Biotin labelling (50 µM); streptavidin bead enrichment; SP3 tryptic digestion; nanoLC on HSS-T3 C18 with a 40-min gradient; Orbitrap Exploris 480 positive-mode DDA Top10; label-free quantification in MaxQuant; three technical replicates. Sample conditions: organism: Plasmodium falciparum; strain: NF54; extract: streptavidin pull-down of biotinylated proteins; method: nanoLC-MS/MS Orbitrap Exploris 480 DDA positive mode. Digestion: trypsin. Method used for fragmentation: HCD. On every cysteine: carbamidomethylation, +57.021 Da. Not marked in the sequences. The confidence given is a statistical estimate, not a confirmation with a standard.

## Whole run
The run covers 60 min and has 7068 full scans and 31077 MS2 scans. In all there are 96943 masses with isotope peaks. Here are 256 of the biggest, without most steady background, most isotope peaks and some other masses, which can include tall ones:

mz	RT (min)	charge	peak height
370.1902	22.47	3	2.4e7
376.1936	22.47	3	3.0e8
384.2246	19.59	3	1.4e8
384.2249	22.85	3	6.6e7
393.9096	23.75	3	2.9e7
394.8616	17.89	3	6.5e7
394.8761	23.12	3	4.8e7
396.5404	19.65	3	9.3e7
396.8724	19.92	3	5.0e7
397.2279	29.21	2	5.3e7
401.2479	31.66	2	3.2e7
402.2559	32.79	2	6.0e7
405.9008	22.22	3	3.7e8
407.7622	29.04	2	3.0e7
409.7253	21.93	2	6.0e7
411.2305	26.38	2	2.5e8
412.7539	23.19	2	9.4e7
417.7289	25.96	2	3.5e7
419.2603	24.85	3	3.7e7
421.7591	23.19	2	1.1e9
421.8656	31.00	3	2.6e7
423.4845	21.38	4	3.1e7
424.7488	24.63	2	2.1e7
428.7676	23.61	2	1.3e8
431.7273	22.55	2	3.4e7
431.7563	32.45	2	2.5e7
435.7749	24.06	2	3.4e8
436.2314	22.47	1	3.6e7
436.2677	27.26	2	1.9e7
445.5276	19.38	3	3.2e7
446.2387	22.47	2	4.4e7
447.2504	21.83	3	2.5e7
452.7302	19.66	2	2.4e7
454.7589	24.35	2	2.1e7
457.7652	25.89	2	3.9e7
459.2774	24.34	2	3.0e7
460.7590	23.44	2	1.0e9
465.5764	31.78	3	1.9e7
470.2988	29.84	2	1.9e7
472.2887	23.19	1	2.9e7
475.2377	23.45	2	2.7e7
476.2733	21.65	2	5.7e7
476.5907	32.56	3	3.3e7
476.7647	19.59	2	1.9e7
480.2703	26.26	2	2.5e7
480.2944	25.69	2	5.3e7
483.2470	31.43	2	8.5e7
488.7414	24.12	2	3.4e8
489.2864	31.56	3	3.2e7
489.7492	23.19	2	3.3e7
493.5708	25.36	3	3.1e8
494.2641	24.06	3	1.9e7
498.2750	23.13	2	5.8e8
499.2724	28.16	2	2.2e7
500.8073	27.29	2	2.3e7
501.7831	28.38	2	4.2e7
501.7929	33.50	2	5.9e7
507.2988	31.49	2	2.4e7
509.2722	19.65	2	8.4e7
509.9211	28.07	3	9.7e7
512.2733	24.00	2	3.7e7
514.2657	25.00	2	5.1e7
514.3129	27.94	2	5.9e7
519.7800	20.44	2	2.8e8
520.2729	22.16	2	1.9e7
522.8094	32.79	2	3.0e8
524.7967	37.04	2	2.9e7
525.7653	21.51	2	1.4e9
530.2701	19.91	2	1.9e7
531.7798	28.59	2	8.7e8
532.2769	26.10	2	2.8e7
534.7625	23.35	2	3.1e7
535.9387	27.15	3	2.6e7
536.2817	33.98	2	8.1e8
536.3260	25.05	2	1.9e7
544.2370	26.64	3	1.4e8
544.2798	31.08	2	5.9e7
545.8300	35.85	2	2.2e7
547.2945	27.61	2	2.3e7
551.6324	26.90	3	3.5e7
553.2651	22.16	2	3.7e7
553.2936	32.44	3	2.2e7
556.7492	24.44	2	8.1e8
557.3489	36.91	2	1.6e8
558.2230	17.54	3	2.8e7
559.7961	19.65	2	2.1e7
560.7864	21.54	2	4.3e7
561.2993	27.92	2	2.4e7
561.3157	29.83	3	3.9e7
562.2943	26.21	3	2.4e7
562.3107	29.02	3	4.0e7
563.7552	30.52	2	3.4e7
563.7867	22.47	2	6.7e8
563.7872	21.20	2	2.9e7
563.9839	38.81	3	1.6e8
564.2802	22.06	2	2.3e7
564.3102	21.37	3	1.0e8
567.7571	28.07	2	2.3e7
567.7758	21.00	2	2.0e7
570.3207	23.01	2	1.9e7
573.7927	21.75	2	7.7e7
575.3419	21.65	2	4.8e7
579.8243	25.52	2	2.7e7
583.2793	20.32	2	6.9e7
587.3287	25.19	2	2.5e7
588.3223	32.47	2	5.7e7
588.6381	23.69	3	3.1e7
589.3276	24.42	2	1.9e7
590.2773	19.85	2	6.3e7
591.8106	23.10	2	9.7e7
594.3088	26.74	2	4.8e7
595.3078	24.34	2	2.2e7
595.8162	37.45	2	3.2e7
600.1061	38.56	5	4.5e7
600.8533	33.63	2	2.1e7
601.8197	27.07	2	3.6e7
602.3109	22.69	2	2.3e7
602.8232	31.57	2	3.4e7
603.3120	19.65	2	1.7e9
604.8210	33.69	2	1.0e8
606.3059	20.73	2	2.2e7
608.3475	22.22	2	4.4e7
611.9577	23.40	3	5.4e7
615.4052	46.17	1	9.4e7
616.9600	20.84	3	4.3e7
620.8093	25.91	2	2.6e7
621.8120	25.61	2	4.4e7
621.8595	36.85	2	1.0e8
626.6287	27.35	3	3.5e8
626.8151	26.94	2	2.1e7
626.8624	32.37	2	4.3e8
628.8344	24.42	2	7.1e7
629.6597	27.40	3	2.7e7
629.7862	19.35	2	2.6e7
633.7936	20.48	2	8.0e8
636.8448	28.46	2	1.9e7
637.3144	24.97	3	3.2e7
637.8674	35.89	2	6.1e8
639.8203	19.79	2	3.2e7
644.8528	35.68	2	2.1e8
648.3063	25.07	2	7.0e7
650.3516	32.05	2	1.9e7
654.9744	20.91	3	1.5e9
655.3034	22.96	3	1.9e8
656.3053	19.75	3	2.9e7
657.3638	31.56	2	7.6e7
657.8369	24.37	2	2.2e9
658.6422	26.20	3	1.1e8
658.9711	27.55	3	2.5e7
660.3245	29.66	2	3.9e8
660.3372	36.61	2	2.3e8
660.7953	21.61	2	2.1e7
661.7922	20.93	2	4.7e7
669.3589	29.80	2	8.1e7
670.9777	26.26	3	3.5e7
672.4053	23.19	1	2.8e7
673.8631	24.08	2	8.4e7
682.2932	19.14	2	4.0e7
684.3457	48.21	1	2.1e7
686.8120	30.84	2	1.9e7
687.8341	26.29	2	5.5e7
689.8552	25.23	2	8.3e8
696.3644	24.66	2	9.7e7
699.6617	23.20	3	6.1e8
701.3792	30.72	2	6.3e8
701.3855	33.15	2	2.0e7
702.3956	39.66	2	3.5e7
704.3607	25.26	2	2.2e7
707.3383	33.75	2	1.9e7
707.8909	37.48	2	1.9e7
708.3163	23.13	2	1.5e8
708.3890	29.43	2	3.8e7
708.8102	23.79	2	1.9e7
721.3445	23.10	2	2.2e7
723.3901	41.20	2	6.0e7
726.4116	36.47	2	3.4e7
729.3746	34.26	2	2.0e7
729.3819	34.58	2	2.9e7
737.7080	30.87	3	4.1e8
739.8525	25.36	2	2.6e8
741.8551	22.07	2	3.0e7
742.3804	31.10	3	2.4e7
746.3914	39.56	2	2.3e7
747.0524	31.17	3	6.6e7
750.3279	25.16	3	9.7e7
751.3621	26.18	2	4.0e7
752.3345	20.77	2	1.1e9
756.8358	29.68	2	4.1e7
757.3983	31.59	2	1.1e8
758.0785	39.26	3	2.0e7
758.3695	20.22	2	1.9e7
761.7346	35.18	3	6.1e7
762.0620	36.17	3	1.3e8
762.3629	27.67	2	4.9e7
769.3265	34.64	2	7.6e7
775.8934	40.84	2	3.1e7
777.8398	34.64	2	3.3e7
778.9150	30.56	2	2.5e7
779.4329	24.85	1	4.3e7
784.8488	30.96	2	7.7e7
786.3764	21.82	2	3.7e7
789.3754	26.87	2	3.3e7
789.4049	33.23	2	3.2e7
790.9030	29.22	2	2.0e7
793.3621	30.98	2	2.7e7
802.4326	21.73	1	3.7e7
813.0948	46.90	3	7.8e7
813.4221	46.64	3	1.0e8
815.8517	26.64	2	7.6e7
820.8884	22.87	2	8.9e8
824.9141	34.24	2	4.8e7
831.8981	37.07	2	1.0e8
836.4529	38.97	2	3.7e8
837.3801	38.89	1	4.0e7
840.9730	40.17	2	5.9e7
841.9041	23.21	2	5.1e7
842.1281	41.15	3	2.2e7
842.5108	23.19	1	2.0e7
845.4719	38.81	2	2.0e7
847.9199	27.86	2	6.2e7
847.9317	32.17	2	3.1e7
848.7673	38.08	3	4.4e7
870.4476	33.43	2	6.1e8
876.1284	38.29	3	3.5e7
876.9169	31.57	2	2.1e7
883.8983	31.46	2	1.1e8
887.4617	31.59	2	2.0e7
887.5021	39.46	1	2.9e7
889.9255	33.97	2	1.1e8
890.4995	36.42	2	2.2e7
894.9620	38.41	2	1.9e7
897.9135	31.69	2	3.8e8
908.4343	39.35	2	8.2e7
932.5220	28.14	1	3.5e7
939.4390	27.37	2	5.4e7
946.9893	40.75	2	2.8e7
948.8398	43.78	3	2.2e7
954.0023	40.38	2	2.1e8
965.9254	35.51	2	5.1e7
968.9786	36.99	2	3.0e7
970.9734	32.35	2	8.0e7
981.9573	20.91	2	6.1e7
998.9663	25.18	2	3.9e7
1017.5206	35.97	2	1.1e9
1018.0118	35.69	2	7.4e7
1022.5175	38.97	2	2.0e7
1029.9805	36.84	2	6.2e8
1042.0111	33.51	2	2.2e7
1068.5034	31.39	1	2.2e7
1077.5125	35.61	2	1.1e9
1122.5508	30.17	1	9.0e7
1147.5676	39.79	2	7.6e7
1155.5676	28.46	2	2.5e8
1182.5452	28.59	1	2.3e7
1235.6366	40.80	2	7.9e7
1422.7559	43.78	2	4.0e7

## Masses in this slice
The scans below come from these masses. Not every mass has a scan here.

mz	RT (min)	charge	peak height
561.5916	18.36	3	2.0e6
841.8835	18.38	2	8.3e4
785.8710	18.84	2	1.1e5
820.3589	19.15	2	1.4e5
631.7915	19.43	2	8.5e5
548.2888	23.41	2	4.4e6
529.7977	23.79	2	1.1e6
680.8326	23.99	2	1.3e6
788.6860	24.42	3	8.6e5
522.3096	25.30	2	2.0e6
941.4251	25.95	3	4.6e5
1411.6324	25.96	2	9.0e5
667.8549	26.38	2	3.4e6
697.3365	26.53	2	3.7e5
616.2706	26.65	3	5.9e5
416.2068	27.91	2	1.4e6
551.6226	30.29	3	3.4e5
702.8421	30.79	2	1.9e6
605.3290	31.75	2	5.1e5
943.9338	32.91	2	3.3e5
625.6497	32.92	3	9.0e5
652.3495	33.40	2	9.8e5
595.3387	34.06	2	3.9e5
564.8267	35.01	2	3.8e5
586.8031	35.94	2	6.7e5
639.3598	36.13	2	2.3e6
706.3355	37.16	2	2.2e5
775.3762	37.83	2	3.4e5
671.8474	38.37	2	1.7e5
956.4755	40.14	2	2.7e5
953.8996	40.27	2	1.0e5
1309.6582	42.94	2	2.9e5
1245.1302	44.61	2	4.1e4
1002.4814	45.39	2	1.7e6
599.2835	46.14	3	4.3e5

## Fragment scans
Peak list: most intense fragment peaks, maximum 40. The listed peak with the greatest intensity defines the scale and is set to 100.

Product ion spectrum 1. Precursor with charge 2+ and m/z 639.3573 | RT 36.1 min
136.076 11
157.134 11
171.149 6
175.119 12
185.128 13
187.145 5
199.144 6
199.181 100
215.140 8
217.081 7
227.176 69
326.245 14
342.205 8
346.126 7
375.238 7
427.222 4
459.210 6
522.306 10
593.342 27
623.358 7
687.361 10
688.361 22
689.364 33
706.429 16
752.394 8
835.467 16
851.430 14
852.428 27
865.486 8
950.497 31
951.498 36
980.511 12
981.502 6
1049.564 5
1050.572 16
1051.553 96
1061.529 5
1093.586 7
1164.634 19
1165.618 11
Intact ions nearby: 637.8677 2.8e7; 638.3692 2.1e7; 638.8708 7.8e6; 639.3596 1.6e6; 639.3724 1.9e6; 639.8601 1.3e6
Matched peaks:
175.12 → y1 +R
375.24 → y3 +SL
522.31 → y4 +F
593.34 → y5 +A
706.43 → y6 +I
835.47 → y7 +E
950.50 → y8 +D
1051.55 → y9 +T
1164.63 → y10 +L
227.18 → b2 +IL
199.18 → a2
157.13 → IA-CO internal
185.13 → IA internal
187.15 → LT-CO internal
215.14 → LT internal
217.08 → TD internal
346.13 → TDE internal
459.21 → LTDE internal
951.50 → y8 iso1
Candidate sequences:
#1 ILTDEIAFSLR (confidence 0.90)

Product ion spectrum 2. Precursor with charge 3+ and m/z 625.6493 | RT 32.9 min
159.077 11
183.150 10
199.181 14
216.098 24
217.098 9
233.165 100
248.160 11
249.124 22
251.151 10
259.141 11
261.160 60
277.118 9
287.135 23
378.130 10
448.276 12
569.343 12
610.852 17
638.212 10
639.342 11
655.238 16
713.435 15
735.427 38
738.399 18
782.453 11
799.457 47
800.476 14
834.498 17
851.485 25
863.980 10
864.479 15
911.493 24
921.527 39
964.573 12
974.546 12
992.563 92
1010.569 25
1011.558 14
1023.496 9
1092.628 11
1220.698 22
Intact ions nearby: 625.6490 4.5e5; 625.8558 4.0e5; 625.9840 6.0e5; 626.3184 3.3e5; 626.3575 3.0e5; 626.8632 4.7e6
Matched peaks:
248.16 → y2 +TK
569.34 → y5 +AHI
782.45 → y7 +NV
911.49 → y8 +E
1010.57 → y9 +V
1220.70 → y11 +PL
610.85 → y11(2+)
378.13 → b3 +FN(+0.98)D
655.24 → b5 +YN
992.56 → y9-H2O
638.21 → b5-NH3
Candidate sequences:
#1 FN(+0.98)DYNPLVENVAHITK (confidence 0.85)

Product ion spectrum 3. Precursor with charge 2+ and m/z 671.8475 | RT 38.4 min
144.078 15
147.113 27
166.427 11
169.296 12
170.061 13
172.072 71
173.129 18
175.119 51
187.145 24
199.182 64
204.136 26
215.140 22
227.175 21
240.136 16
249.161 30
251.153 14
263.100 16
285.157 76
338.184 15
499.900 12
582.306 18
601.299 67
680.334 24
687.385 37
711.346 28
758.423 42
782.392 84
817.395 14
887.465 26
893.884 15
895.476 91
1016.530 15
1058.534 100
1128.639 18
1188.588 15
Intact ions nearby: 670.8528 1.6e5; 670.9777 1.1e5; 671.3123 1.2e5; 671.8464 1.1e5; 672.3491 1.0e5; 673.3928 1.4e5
Matched peaks:
175.12 → y1 +R
338.18 → y2 +Y
582.31 → y4 +ML
711.35 → y5 +E
782.39 → y6 +A
895.48 → y7 +L
1058.53 → y8 +Y
172.07 → b2 +NG
285.16 → b3 +L
144.08 → a2
Candidate sequences:
#1 NGLYLAEMLYR (confidence 0.99)

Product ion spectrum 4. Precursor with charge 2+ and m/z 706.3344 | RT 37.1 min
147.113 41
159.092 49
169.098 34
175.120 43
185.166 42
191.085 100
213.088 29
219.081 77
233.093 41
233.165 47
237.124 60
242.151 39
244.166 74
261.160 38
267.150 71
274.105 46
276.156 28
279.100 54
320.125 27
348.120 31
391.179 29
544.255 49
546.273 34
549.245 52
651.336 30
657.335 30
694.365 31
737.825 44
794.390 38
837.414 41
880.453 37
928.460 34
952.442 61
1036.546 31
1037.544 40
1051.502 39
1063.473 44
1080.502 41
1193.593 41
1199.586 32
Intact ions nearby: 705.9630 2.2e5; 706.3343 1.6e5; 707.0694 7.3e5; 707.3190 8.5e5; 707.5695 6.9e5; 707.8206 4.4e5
Matched peaks:
147.11 → y1 +K
276.16 → y2 +E
391.18 → y3 +D
651.34 → y5 +FI
837.41 → y6 +W
952.44 → y7 +D
1080.50 → y8 +Q
1193.59 → y9 +L
219.08 → b2 +SM
1063.47 → y8-NH3
191.09 → a2
159.09 → immonium W
Candidate sequences:
#1 SMLQDWFIDEK (confidence 0.99)

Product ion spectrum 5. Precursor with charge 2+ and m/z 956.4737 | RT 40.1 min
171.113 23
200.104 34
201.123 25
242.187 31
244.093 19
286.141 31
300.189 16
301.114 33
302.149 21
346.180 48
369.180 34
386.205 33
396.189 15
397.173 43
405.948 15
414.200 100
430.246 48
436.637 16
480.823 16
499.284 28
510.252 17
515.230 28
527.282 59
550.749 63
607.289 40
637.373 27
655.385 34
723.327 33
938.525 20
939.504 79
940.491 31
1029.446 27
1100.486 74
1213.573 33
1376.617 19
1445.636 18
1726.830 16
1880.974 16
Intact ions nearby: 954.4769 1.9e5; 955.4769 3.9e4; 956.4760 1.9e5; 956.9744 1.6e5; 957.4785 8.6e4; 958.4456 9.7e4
Matched peaks: no ion series assigned
Candidate sequences: no confident match

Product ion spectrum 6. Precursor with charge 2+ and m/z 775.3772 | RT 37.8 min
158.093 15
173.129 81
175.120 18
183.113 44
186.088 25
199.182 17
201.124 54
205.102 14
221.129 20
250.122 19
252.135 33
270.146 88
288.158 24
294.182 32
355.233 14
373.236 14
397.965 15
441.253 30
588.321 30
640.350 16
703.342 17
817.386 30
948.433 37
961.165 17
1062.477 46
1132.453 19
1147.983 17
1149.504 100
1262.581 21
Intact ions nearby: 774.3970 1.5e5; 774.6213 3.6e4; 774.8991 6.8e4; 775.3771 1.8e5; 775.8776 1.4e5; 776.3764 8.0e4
Matched peaks:
294.18 → y2 +FK
441.25 → y3 +F
588.32 → y4 +F
703.34 → y5 +D
817.39 → y6 +N
948.43 → y7 +M
1062.48 → y8 +N
1149.50 → y9 +S
1262.58 → y10 +I
201.12 → b2 +LS
288.16 → b3 +S
183.11 → b2-H2O
270.15 → b3-H2O
173.13 → a2
Candidate sequences:
#1 LSSISNMNDFFFK (confidence 0.99)

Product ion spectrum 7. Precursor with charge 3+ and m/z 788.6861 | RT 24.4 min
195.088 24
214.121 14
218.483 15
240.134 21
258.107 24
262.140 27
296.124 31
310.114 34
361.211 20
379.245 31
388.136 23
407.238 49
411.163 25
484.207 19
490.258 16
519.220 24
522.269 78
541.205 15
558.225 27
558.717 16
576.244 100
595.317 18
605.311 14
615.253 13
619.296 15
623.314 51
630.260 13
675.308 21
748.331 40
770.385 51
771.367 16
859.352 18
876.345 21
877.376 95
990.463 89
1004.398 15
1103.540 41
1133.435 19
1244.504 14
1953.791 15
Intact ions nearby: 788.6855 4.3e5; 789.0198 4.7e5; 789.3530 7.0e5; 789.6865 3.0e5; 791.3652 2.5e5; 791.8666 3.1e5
Matched peaks:
262.14 → y2 +DK
361.21 → y3 +V
490.26 → y4 +E
619.30 → y5 +E
748.33 → y6 +E
877.38 → y7 +E
990.46 → y8 +L
1103.54 → y9 +L
876.35 → b7
1004.40 → b8 +Q
1133.44 → b9 +E
859.35 → y7-H2O
240.13 → b2-H2O
484.21 → b4-H2O
615.25 → b5-H2O
558.23 → b9-H2O(2+)
558.72 → b9-NH3(2+)
258.11 → EQ internal
388.14 → EEE internal
Candidate sequences:
#1 EKEDMNEQEQLLEEEEVDK (confidence 0.99)

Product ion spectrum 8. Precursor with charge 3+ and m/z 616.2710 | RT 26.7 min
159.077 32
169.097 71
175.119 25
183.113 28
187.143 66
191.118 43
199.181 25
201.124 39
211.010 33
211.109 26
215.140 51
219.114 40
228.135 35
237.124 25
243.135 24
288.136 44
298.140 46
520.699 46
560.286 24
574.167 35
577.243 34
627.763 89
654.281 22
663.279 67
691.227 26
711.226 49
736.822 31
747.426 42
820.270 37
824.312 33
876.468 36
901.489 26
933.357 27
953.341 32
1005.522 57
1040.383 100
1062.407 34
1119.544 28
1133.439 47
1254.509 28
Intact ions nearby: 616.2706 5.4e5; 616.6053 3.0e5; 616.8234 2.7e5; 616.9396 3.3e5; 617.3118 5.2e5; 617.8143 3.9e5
Matched peaks: no ion series assigned
Candidate sequences: unidentified

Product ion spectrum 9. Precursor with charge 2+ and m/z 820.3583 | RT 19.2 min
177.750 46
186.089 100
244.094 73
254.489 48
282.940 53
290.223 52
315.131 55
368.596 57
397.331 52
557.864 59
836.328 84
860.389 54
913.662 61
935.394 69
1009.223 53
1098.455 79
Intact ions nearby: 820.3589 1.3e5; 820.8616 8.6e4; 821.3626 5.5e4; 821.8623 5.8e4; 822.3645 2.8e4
Matched peaks:
836.33 → y7
935.39 → y8 +V
1098.46 → y9 +Y
186.09 → b2 +AN
315.13 → b3 +E
Candidate sequences:
#1 ANENLYVDDEKDTN (confidence 0.90)

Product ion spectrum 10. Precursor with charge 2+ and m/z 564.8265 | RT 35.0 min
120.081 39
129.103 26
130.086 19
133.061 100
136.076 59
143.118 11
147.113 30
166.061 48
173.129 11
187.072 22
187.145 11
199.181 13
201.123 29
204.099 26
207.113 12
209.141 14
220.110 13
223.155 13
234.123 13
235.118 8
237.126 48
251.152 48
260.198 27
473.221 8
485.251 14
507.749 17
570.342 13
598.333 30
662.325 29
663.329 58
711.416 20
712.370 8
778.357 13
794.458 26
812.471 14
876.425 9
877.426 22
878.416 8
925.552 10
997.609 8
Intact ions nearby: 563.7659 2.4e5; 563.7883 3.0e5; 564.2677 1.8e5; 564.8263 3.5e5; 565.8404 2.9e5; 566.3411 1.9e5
Matched peaks:
133.06 → y1 +N
204.10 → y2 +A
485.25 → b4
598.33 → b5 +L
711.42 → b6 +I
812.47 → b7 +T
925.55 → b8 +L
187.07 → y2-NH3
794.46 → b7-H2O
207.11 → a2
570.34 → a5
136.08 → immonium Y
Candidate sequences:
#1 YALHLITLAN (confidence 0.99)

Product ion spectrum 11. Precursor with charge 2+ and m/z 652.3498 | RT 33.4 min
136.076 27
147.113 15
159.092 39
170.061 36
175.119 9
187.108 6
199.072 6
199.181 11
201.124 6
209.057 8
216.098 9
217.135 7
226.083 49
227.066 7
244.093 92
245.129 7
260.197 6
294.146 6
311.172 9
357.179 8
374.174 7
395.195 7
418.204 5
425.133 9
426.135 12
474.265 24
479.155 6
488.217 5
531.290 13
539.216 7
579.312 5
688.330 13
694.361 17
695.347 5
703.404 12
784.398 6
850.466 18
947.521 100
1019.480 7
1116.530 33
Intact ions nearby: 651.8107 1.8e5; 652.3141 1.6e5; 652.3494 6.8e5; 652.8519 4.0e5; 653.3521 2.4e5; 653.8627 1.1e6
Matched peaks:
147.11 → y1 +K
260.20 → y2 +L
703.40 → y6
850.47 → y7 +F
947.52 → y8 +P
474.27 → y8(2+)
244.09 → b2 +EN
357.18 → b3 +I
579.31 → y10-NH3(2+)
226.08 → b2-H2O
227.07 → b2-NH3
216.10 → a2
201.12 → SL internal
217.14 → PF-CO internal
245.13 → PF internal
374.17 → PFE internal
488.22 → PFEN internal
688.33 → PFENSL internal
Candidate sequences:
#1 ENIPFENSLLK (confidence 0.99)

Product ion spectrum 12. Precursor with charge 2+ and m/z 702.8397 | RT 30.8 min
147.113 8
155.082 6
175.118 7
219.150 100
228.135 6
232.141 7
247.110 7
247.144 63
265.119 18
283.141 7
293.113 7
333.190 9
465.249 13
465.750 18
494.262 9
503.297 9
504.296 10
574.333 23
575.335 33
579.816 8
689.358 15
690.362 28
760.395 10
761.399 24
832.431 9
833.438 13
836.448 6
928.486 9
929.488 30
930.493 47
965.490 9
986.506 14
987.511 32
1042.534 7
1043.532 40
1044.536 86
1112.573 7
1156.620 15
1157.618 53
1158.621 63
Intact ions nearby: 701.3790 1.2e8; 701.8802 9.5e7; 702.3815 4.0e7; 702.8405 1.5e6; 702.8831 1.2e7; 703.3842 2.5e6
Matched peaks:
147.11 → y1 +K
836.45 → y7
965.49 → y8 +E
1112.57 → y9 +F
293.11 → b2 +EY
265.12 → a2
Candidate sequences:
#1 EYFEENSFIVK (confidence 0.90)
Further peaks fit a co-eluting peptide: FVLGGPAADAGLTGR/2 at m/z 701.38, with y1 175.12, y2 232.14, b2 247.14, y3 333.19, y6 574.33, y7 689.36, y8 760.40, y10 928.49

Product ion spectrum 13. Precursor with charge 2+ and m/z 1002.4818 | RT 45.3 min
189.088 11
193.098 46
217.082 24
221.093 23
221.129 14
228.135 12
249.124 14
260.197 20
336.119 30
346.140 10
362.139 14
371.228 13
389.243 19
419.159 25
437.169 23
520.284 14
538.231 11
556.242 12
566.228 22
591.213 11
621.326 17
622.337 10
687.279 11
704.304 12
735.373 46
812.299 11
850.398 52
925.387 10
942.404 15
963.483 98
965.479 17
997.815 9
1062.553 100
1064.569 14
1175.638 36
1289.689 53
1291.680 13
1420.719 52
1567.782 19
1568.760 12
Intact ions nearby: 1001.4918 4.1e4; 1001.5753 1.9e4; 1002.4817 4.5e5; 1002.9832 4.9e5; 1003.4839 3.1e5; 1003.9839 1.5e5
Matched peaks:
260.20 → y2 +IK
389.24 → y3 +E
520.28 → y4 +M
621.33 → y5 +T
735.37 → y6 +N
850.40 → y7 +D
963.48 → y8 +L
1062.55 → y9 +V
1175.64 → y10 +L
1289.69 → y11 +N
1420.72 → y12 +M
1567.78 → y13 +F
221.09 → b2 +GY
336.12 → b3 +D
437.17 → b4 +T
942.40 → b8
371.23 → y3-H2O
419.16 → b4-H2O
566.23 → b5-H2O
812.30 → b7-NH3
925.39 → b8-NH3
193.10 → a2
189.09 → DT-CO internal
217.08 → DT internal
221.13 → TF-CO internal
228.14 → NL internal
249.12 → TF internal
362.14 → TME internal
Candidate sequences:
#1 GYDTFMNLVLDNTMEIK (confidence 0.99)

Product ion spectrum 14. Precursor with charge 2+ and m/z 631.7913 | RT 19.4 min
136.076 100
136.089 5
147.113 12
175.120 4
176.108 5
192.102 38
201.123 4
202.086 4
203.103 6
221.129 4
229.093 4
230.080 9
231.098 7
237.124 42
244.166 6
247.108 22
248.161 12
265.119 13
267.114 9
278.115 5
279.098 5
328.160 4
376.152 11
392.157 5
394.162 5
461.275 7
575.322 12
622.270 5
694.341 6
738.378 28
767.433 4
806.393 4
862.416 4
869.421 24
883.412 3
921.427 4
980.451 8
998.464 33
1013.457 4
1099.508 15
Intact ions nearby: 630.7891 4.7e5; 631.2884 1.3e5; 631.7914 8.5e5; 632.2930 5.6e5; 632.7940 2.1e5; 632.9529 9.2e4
Matched peaks:
147.11 → y1 +K
248.16 → y2 +T
461.28 → y4 +NV
738.38 → y6 +YN
869.42 → y7 +M
998.46 → y8 +E
1099.51 → y9 +T
265.12 → b2 +YT
394.16 → b3 +E
980.45 → y8-H2O
247.11 → b2-H2O
376.15 → b3-H2O
237.12 → a2
201.12 → VT internal
203.10 → TE-CO internal
229.09 → NN internal
231.10 → TE internal
278.12 → YN internal
328.16 → NNV internal
392.16 → YNN internal
136.08 → immonium Y
Candidate sequences:
#1 YTEMYNNVTK (confidence 0.99)

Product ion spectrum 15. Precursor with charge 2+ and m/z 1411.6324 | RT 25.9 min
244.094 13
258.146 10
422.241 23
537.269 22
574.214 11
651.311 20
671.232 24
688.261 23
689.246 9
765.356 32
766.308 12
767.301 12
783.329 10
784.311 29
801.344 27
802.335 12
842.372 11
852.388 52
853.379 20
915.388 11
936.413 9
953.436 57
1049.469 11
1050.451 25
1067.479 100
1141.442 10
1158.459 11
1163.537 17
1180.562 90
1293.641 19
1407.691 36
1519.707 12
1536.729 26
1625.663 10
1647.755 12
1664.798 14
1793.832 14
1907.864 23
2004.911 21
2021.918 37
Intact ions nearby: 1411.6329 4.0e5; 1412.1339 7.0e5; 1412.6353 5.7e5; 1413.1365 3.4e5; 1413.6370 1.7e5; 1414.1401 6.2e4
Matched peaks:
422.24 → y3 +FQK
537.27 → y4 +D
651.31 → y5 +N
765.36 → y6 +N
852.39 → y7 +S
953.44 → y8 +T
1067.48 → y9 +N
1180.56 → y10 +L
1293.64 → y11 +I
1407.69 → y12 +N
1536.73 → y13 +E
1664.80 → y14 +Q
1793.83 → y15 +E
1907.86 → y16 +N
2021.92 → y17 +N
574.21 → b5
688.26 → b6 +N
801.34 → b7 +I
915.39 → b8 +N
1158.46 → b10 +NE
258.15 → y2-NH3
936.41 → y8-NH3
1049.47 → y9-H2O
1050.45 → y9-NH3
1163.54 → y10-NH3
1519.71 → y13-NH3
1647.76 → y14-NH3
2004.91 → y17-NH3
671.23 → b6-NH3
783.33 → b7-H2O
784.31 → b7-NH3
1141.44 → b10-NH3
1625.66 → b14-NH3
244.09 → DQ internal
Candidate sequences:
#1 SEDQNNINNEQENILNTSNNDFQK (confidence 0.99)

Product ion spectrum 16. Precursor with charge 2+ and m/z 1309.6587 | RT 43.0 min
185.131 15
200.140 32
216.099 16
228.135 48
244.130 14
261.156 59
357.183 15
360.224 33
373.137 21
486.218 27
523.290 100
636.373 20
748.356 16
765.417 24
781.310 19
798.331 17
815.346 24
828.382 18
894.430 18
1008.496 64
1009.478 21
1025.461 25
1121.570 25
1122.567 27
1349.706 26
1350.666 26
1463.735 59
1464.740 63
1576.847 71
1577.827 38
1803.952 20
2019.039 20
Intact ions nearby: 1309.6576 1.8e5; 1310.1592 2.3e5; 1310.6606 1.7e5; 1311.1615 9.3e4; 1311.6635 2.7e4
Matched peaks:
261.16 → y2 +NK
360.22 → y3 +V
523.29 → y4 +Y
636.37 → y5 +I
765.42 → y6 +E
1008.50 → y8 +NE
1121.57 → y9 +I
1349.71 → y11 +DI
1463.74 → y12 +N
1576.85 → y13 +I
1803.95 → y15 +NI
2019.04 → y17 +NT
228.14 → b2 +NI
357.18 → b3 +E
486.22 → b4 +E
815.35 → b7 +NNT
244.13 → y2-NH3
1122.57 → y19-H2O(2+)
798.33 → b7-NH3
1025.46 → b9-NH3
200.14 → a2
216.10 → NT internal
373.14 → EEN internal
1464.74 → y12 iso1
Candidate sequences:
#1 NIEENNTNIINDIINEEIYVNK (confidence 0.99)

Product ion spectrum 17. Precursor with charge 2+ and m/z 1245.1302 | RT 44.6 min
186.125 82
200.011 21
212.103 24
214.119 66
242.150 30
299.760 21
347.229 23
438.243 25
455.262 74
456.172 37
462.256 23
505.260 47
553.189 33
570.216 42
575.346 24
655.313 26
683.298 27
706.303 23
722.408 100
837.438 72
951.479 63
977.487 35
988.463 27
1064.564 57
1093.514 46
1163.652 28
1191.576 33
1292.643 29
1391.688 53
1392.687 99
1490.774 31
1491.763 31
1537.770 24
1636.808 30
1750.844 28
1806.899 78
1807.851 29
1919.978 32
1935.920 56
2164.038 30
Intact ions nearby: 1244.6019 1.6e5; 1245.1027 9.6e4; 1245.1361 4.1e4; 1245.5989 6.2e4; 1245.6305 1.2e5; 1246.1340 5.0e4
Matched peaks:
347.23 → y3 +SLK
462.26 → y4 +D
575.35 → y5 +I
722.41 → y6 +F
837.44 → y7 +N(+0.98)
951.48 → y8 +N
1064.56 → y9 +L
1750.84 → y15
1935.92 → y17 +NA
214.12 → b2 +NV
455.26 → b5 +LGA
186.13 → a2
242.15 → LGA internal
Candidate sequences:
#1 NVLGAVNADVEDEVLNN(+0.98)FIDSLK (confidence 0.98)

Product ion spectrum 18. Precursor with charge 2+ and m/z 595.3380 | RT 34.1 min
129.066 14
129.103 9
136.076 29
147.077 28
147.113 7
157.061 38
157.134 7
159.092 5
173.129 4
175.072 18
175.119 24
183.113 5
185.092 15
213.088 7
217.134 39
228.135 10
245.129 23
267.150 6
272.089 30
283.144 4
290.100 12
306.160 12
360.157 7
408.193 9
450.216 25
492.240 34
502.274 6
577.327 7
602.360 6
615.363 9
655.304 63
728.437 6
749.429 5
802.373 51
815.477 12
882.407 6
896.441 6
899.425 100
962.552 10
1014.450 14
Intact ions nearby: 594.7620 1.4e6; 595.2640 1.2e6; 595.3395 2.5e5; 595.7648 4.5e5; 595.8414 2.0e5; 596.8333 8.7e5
Matched peaks:
175.12 → y1 +R
502.27 → y4 +NVN
615.36 → y5 +I
728.44 → y6 +L
815.48 → y7 +S
962.55 → y8 +F
228.14 → b2 +LN
Candidate sequences:
#1 LNFSLINVNR (confidence 0.90)
Further peaks fit a co-eluting peptide: SSDPFYWMR/2 at m/z 594.76, with b2 175.07, b3 290.10, y2 306.16, y3 492.24, y4 655.30, y5 802.37, y6 899.43, y7 1014.45

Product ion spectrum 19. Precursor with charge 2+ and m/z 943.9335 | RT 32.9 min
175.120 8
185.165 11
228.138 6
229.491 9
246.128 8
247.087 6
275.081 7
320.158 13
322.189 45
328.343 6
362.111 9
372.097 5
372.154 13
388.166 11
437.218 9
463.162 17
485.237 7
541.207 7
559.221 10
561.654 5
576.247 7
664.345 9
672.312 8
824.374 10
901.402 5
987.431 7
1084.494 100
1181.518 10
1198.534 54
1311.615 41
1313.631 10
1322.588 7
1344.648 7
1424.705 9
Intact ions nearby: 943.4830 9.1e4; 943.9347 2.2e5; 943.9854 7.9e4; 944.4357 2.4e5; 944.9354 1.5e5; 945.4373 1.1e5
Matched peaks:
175.12 → y1 +R
322.19 → y2 +F
437.22 → y3 +D
664.35 → y5 +NI
824.37 → y6 +C
987.43 → y7 +Y
1084.49 → y8 +P
1198.53 → y9 +N
1311.62 → y10 +L
1424.71 → y11 +I
463.16 → b4
576.25 → b5 +I
1181.52 → y9-NH3
559.22 → b5-NH3
228.14 → LN internal
247.09 → NC-CO internal
275.08 → NC internal
388.17 → NCI internal
Candidate sequences:
#1 TSNCILNPYCNIDFR (confidence 0.99)

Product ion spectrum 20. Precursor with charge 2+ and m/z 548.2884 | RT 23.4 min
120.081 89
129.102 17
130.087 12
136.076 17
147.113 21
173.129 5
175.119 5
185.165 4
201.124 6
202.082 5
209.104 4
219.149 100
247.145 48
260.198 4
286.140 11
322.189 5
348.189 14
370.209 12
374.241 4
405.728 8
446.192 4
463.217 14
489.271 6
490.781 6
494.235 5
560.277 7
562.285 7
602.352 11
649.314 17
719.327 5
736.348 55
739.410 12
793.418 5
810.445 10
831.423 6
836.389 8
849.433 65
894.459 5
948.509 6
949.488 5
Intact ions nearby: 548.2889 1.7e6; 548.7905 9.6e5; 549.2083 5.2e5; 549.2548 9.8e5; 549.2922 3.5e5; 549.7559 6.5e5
Matched peaks:
147.11 → y1 +K
348.19 → y3 +NS
463.22 → y4 +D
562.29 → y5 +V
649.31 → y6 +S
736.35 → y7 +S
849.43 → y8 +I
948.51 → y9 +V
247.15 → b2 +FV
129.10 → y1-H2O
130.09 → y1-NH3
446.19 → y4-NH3
719.33 → y7-NH3
831.42 → y8-H2O
219.15 → a2
173.13 → IS-CO internal
201.12 → IS internal
202.08 → NS internal
120.08 → immonium F
Candidate sequences:
#1 FVISSVDNSK (confidence 0.99)
Further peaks fit a co-eluting peptide: LHENIDNLK/2 at m/z 548.30, with y2 260.20, y3 374.24, y4 489.27, b4 494.24, y5 602.35, b7 836.39

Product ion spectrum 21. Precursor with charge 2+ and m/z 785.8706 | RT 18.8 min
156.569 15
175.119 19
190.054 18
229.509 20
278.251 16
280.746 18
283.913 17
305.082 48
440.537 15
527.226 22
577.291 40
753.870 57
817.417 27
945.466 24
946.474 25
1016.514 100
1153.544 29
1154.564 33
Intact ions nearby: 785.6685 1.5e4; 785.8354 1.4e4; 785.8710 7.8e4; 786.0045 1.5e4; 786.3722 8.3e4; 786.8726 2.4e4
Matched peaks:
175.12 → y1 +R
817.42 → y7
1016.51 → y9 +AQ
577.29 → y10(2+) +H
190.05 → b1 +(+42.01)-M(+15.99)
305.08 → b2 +D
753.87 → p-CH4SO(2+)
Candidate sequences:
#1 (+42.01)-M(+15.99)DIHAQENQTGIR (confidence 0.99)

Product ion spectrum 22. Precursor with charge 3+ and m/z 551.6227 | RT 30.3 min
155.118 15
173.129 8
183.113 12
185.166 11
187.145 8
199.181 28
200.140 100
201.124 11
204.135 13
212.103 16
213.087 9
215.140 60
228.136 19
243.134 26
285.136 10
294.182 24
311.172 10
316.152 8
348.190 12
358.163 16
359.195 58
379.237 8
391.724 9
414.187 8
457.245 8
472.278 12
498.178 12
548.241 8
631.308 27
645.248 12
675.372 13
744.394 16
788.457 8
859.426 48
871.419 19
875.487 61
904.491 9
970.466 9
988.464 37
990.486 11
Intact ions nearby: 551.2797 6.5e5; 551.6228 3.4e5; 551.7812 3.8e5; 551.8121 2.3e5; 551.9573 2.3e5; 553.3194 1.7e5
Matched peaks:
359.20 → y3 +PDK
472.28 → y4 +I
391.72 → y7(2+) +PNV
871.42 → b7
631.31 → y11-H2O(2+)
199.18 → a2
Candidate sequences:
#1 ILFHNMDPNVIPDK (confidence 0.60)
Further peaks fit a co-eluting peptide: IEDISSYFK/2 at m/z 551.28, with b2 243.13, y2 294.18, b3 358.16, y3 457.25, y6 744.39, y7 859.43, y8 988.46

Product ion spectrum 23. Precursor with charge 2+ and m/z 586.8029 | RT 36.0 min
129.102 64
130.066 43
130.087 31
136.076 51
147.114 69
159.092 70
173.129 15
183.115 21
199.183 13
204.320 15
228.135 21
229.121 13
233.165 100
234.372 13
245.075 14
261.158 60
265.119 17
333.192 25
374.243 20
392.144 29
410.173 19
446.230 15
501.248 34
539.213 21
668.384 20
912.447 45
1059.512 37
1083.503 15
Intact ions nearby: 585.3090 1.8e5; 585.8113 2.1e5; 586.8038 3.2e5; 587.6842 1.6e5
Matched peaks:
147.11 → y1 +K
374.24 → y3 +IN
668.38 → y5 +FF
1059.51 → y8 +FED
261.16 → b2 +IF
912.45 → b7
129.10 → y1-H2O
130.09 → y1-NH3
233.17 → a2
228.14 → IN internal
245.08 → ED internal
392.14 → FED internal
410.17 → DFF internal
539.21 → FEDF internal
Candidate sequences:
#1 IFEDFFINK (confidence 0.99)

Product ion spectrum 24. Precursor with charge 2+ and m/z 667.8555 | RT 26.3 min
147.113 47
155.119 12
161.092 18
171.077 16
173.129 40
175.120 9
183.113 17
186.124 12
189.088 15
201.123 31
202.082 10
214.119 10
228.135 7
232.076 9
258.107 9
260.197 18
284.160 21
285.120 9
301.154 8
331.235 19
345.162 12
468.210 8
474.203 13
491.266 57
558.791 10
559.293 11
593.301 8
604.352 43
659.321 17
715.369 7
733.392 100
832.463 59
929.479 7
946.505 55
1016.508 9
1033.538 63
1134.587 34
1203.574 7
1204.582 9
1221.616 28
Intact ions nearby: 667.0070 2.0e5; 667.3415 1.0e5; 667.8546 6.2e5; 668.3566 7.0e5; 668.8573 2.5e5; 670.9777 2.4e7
Matched peaks:
147.11 → y1 +K
260.20 → y2 +I
331.24 → y3 +A
491.27 → y4 +C
604.35 → y5 +I
733.39 → y6 +E
832.46 → y7 +V
946.51 → y8 +N
1033.54 → y9 +S
1134.59 → y10 +T
1221.62 → y11 +S
201.12 → b2 +LS
929.48 → y8-NH3
1016.51 → y9-NH3
558.79 → y10-H2O(2+)
1204.58 → y11-NH3
183.11 → b2-H2O
284.16 → b3-H2O
173.13 → a2
161.09 → ST-CO internal
171.08 → ST-H2O internal
186.12 → NV-CO internal
189.09 → ST internal
202.08 → SN internal
214.12 → NV internal
232.08 → CA internal
301.15 → SNV internal
345.16 → ICA internal
474.20 → EICA internal
559.29 → y10-H2O(2+) iso1
Candidate sequences:
#1 LSTSNVEICAIK (confidence 0.99)

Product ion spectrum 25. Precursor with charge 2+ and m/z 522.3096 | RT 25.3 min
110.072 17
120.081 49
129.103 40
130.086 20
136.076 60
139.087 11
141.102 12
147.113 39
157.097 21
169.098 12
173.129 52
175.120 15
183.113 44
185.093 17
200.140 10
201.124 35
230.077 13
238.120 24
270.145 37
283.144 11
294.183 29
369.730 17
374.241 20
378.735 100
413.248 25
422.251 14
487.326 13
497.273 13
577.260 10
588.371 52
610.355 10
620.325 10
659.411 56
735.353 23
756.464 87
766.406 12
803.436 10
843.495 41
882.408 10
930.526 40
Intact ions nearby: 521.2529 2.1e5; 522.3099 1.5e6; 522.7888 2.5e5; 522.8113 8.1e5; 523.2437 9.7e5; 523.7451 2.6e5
Matched peaks:
147.11 → y1 +K
374.24 → y3 +IN
487.33 → y4 +I
843.50 → y7 +QLD
422.25 → y7(2+)
930.53 → y8 +S
201.12 → b2 +IS
129.10 → y1-H2O
130.09 → y1-NH3
413.25 → y7-H2O(2+)
183.11 → b2-H2O
173.13 → a2
Candidate sequences:
#1 ISQLDIINK (confidence 0.85)

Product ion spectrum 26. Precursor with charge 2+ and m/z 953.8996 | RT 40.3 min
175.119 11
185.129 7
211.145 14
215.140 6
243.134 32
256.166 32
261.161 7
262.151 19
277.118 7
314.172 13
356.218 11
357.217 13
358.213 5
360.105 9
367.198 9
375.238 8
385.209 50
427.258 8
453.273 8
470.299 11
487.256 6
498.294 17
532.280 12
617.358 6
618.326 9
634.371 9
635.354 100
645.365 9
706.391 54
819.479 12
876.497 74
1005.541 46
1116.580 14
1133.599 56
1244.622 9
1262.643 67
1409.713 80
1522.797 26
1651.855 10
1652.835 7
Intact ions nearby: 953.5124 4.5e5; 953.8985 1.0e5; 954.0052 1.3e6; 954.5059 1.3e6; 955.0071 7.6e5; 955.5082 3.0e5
Matched peaks:
360.11 → b3 +DDE
Candidate sequences:
#1 DDEMALDDFNFFDANK (confidence 0.60)
Further peaks fit a co-eluting peptide: AALELFEQEGLAPYLSR/2 at m/z 954.00, with y1 175.12, b3 256.17, y2 262.15, y3 375.24, b4 385.21, b5 498.29, y5 635.35, b6 645.37, y6 706.39, y8 876.50, y9 1005.54, y10 1133.60, y11 1262.64, y12 1409.71, y13 1522.80

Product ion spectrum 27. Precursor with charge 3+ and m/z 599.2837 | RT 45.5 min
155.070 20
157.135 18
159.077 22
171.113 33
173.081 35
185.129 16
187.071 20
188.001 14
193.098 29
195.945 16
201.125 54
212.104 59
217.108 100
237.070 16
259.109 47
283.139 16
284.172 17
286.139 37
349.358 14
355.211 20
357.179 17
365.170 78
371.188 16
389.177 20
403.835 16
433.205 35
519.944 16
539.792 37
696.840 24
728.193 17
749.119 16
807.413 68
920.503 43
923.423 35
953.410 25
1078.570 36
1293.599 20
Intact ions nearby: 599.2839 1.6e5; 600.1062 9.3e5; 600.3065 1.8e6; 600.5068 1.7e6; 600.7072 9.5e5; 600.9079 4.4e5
Matched peaks: no ion series assigned
Candidate sequences: unassigned
A peptide near this m/z would explain some peaks: VADALTNAVAHVDDMPNALSALSDLHAHK/5 at m/z 600.11, with b2 171.11, y2 284.17, b3 286.14, y3 355.21, b4 357.18, y7 807.41, y10 1078.57

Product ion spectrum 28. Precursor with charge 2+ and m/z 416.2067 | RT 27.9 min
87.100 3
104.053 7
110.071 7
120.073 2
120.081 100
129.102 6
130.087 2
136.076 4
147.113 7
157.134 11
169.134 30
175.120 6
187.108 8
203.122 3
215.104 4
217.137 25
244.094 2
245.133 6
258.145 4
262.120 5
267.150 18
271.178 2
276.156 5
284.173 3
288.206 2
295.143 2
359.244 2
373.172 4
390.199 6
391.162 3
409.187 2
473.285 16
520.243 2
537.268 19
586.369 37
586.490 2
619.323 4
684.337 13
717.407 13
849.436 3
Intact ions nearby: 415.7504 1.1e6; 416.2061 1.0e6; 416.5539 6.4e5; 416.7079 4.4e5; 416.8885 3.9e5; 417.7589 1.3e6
Matched peaks: no ion series assigned
Candidate sequences: not identified

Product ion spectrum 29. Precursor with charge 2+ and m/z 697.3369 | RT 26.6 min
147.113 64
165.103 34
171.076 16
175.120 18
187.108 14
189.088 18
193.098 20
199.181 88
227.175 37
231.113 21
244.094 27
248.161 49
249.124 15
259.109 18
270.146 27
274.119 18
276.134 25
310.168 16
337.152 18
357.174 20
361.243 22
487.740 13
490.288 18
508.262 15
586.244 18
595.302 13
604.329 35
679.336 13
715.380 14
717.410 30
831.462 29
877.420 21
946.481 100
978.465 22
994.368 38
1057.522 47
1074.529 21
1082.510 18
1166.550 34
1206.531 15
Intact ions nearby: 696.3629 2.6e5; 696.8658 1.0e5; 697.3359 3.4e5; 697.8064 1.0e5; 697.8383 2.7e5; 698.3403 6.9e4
Matched peaks:
147.11 → y1 +K
248.16 → y2 +T
361.24 → y3 +I
490.29 → y4 +E
604.33 → y5 +N
717.41 → y6 +L
831.46 → y7 +N
946.48 → y8 +D
1074.53 → y9 +Q
1057.52 → y9-NH3
357.17 → LNE internal
Candidate sequences:
#1 GDFQDNLNEITK (confidence 0.99)

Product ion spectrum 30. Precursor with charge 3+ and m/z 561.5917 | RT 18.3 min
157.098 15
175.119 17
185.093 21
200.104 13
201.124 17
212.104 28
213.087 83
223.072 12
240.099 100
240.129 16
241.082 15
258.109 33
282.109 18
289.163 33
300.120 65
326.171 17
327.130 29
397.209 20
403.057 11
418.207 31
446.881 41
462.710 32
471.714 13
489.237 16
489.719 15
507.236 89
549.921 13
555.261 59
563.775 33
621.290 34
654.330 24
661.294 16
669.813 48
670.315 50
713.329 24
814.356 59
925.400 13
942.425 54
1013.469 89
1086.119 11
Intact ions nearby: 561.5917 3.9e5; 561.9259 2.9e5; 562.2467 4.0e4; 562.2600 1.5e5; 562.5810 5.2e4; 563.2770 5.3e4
Matched peaks:
175.12 → y1 +R
289.16 → y2 +N
418.21 → y3 +E
555.26 → y4 +H
654.33 → y5 +V
814.36 → y6 +C
942.43 → y7 +Q
471.71 → y7(2+)
1013.47 → y8 +A
507.24 → y8(2+)
563.78 → y9(2+) +I
621.29 → y10(2+) +D
669.81 → y11(2+) +P
446.88 → y11(3+)
713.33 → y12(2+) +S
258.11 → b2 +EQ
670.32 → b6
925.40 → y7-NH3
462.71 → y7-H2O(2+)
661.29 → y11-NH3(2+)
240.10 → b2-H2O
241.08 → b2-NH3
327.13 → b3-H2O
157.10 → SP-CO internal
185.09 → SP internal
200.10 → AQ internal
213.09 → PD internal
282.11 → SPD-H2O internal
300.12 → SPD internal
326.17 → PDI internal
397.21 → PDIA internal
Candidate sequences:
#1 EQSPDIAQCVHENR (confidence 0.99)

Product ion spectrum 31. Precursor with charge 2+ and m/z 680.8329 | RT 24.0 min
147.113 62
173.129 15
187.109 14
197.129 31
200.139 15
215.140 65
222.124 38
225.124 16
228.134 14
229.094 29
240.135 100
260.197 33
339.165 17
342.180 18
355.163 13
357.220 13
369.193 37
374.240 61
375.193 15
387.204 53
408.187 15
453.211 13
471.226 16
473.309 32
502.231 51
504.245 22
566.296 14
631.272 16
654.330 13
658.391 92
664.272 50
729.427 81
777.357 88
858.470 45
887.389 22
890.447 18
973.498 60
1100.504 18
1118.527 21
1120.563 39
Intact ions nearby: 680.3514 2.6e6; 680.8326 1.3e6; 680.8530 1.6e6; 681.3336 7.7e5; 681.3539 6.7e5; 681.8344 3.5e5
Matched peaks:
147.11 → y1 +K
504.25 → y4 +ENN
664.27 → y5 +C
777.36 → y6 +L
890.45 → y7 +I
1118.53 → y9 +NN
1100.50 → b9
225.12 → b2-H2O
339.17 → b3-H2O
453.21 → b4-H2O
566.30 → b5-H2O
215.14 → a2
342.18 → INN internal
387.20 → ILC internal
Candidate sequences:
#1 EINNILCENNK (confidence 0.99)

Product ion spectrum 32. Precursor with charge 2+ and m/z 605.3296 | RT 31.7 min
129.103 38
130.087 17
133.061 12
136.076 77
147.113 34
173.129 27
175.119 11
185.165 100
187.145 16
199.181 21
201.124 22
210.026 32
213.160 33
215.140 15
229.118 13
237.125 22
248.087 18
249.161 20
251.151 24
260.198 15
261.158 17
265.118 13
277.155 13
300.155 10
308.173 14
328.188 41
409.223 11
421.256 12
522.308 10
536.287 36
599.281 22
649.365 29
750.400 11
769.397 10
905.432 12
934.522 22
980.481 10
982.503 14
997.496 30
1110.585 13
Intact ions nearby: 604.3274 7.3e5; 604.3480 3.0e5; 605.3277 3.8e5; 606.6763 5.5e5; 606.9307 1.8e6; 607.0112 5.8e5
Matched peaks:
133.06 → y1 +N
248.09 → y2 +N(+0.98)
599.28 → y5 +HIT
769.40 → y7 +AV
997.50 → y9 +DL
1110.59 → y10 +L
213.16 → b2 +VL
328.19 → b3 +D
980.48 → y9-NH3
185.17 → a2
300.16 → DLA internal
308.17 → AVH internal
421.26 → LAVH internal
Candidate sequences:
#1 VLDLAVHITN(+0.98)N (confidence 0.95)

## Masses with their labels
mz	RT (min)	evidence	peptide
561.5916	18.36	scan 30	EQSPDIAQCVHENR
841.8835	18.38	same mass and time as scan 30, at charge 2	EQSPDIAQCVHENR
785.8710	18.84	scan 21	(+42.01)-M(+15.99)DIHAQENQTGIR
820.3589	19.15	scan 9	ANENLYVDDEKDTN
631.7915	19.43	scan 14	YTEMYNNVTK
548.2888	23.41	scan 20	FVISSVDNSK
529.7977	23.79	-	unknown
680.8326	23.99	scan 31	EINNILCENNK
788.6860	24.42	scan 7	EKEDMNEQEQLLEEEEVDK
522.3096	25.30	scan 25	ISQLDIINK
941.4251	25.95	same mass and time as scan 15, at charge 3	SEDQNNINNEQENILNTSNNDFQK
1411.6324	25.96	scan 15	SEDQNNINNEQENILNTSNNDFQK
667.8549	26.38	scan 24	LSTSNVEICAIK
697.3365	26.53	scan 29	GDFQDNLNEITK
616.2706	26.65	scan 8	unknown
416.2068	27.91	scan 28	unknown
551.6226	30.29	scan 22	ILFHNMDPNVIPDK (uncertain)
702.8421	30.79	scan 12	EYFEENSFIVK
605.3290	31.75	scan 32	VLDLAVHITN(+0.98)N
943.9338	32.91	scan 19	TSNCILNPYCNIDFR
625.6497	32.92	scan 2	FN(+0.98)DYNPLVENVAHITK
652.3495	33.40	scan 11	ENIPFENSLLK
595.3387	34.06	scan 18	LNFSLINVNR
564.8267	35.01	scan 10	YALHLITLAN
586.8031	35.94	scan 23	IFEDFFINK
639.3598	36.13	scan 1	ILTDEIAFSLR
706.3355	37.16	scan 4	SMLQDWFIDEK
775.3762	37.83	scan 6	LSSISNMNDFFFK
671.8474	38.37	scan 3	NGLYLAEMLYR
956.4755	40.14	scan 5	unknown
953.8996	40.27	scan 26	DDEMALDDFNFFDANK (uncertain)
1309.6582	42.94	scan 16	NIEENNTNIINDIINEEIYVNK
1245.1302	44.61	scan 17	NVLGAVNADVEDEVLNN(+0.98)FIDSLK
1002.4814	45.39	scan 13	GYDTFMNLVLDNTMEIK
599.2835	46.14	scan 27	unknown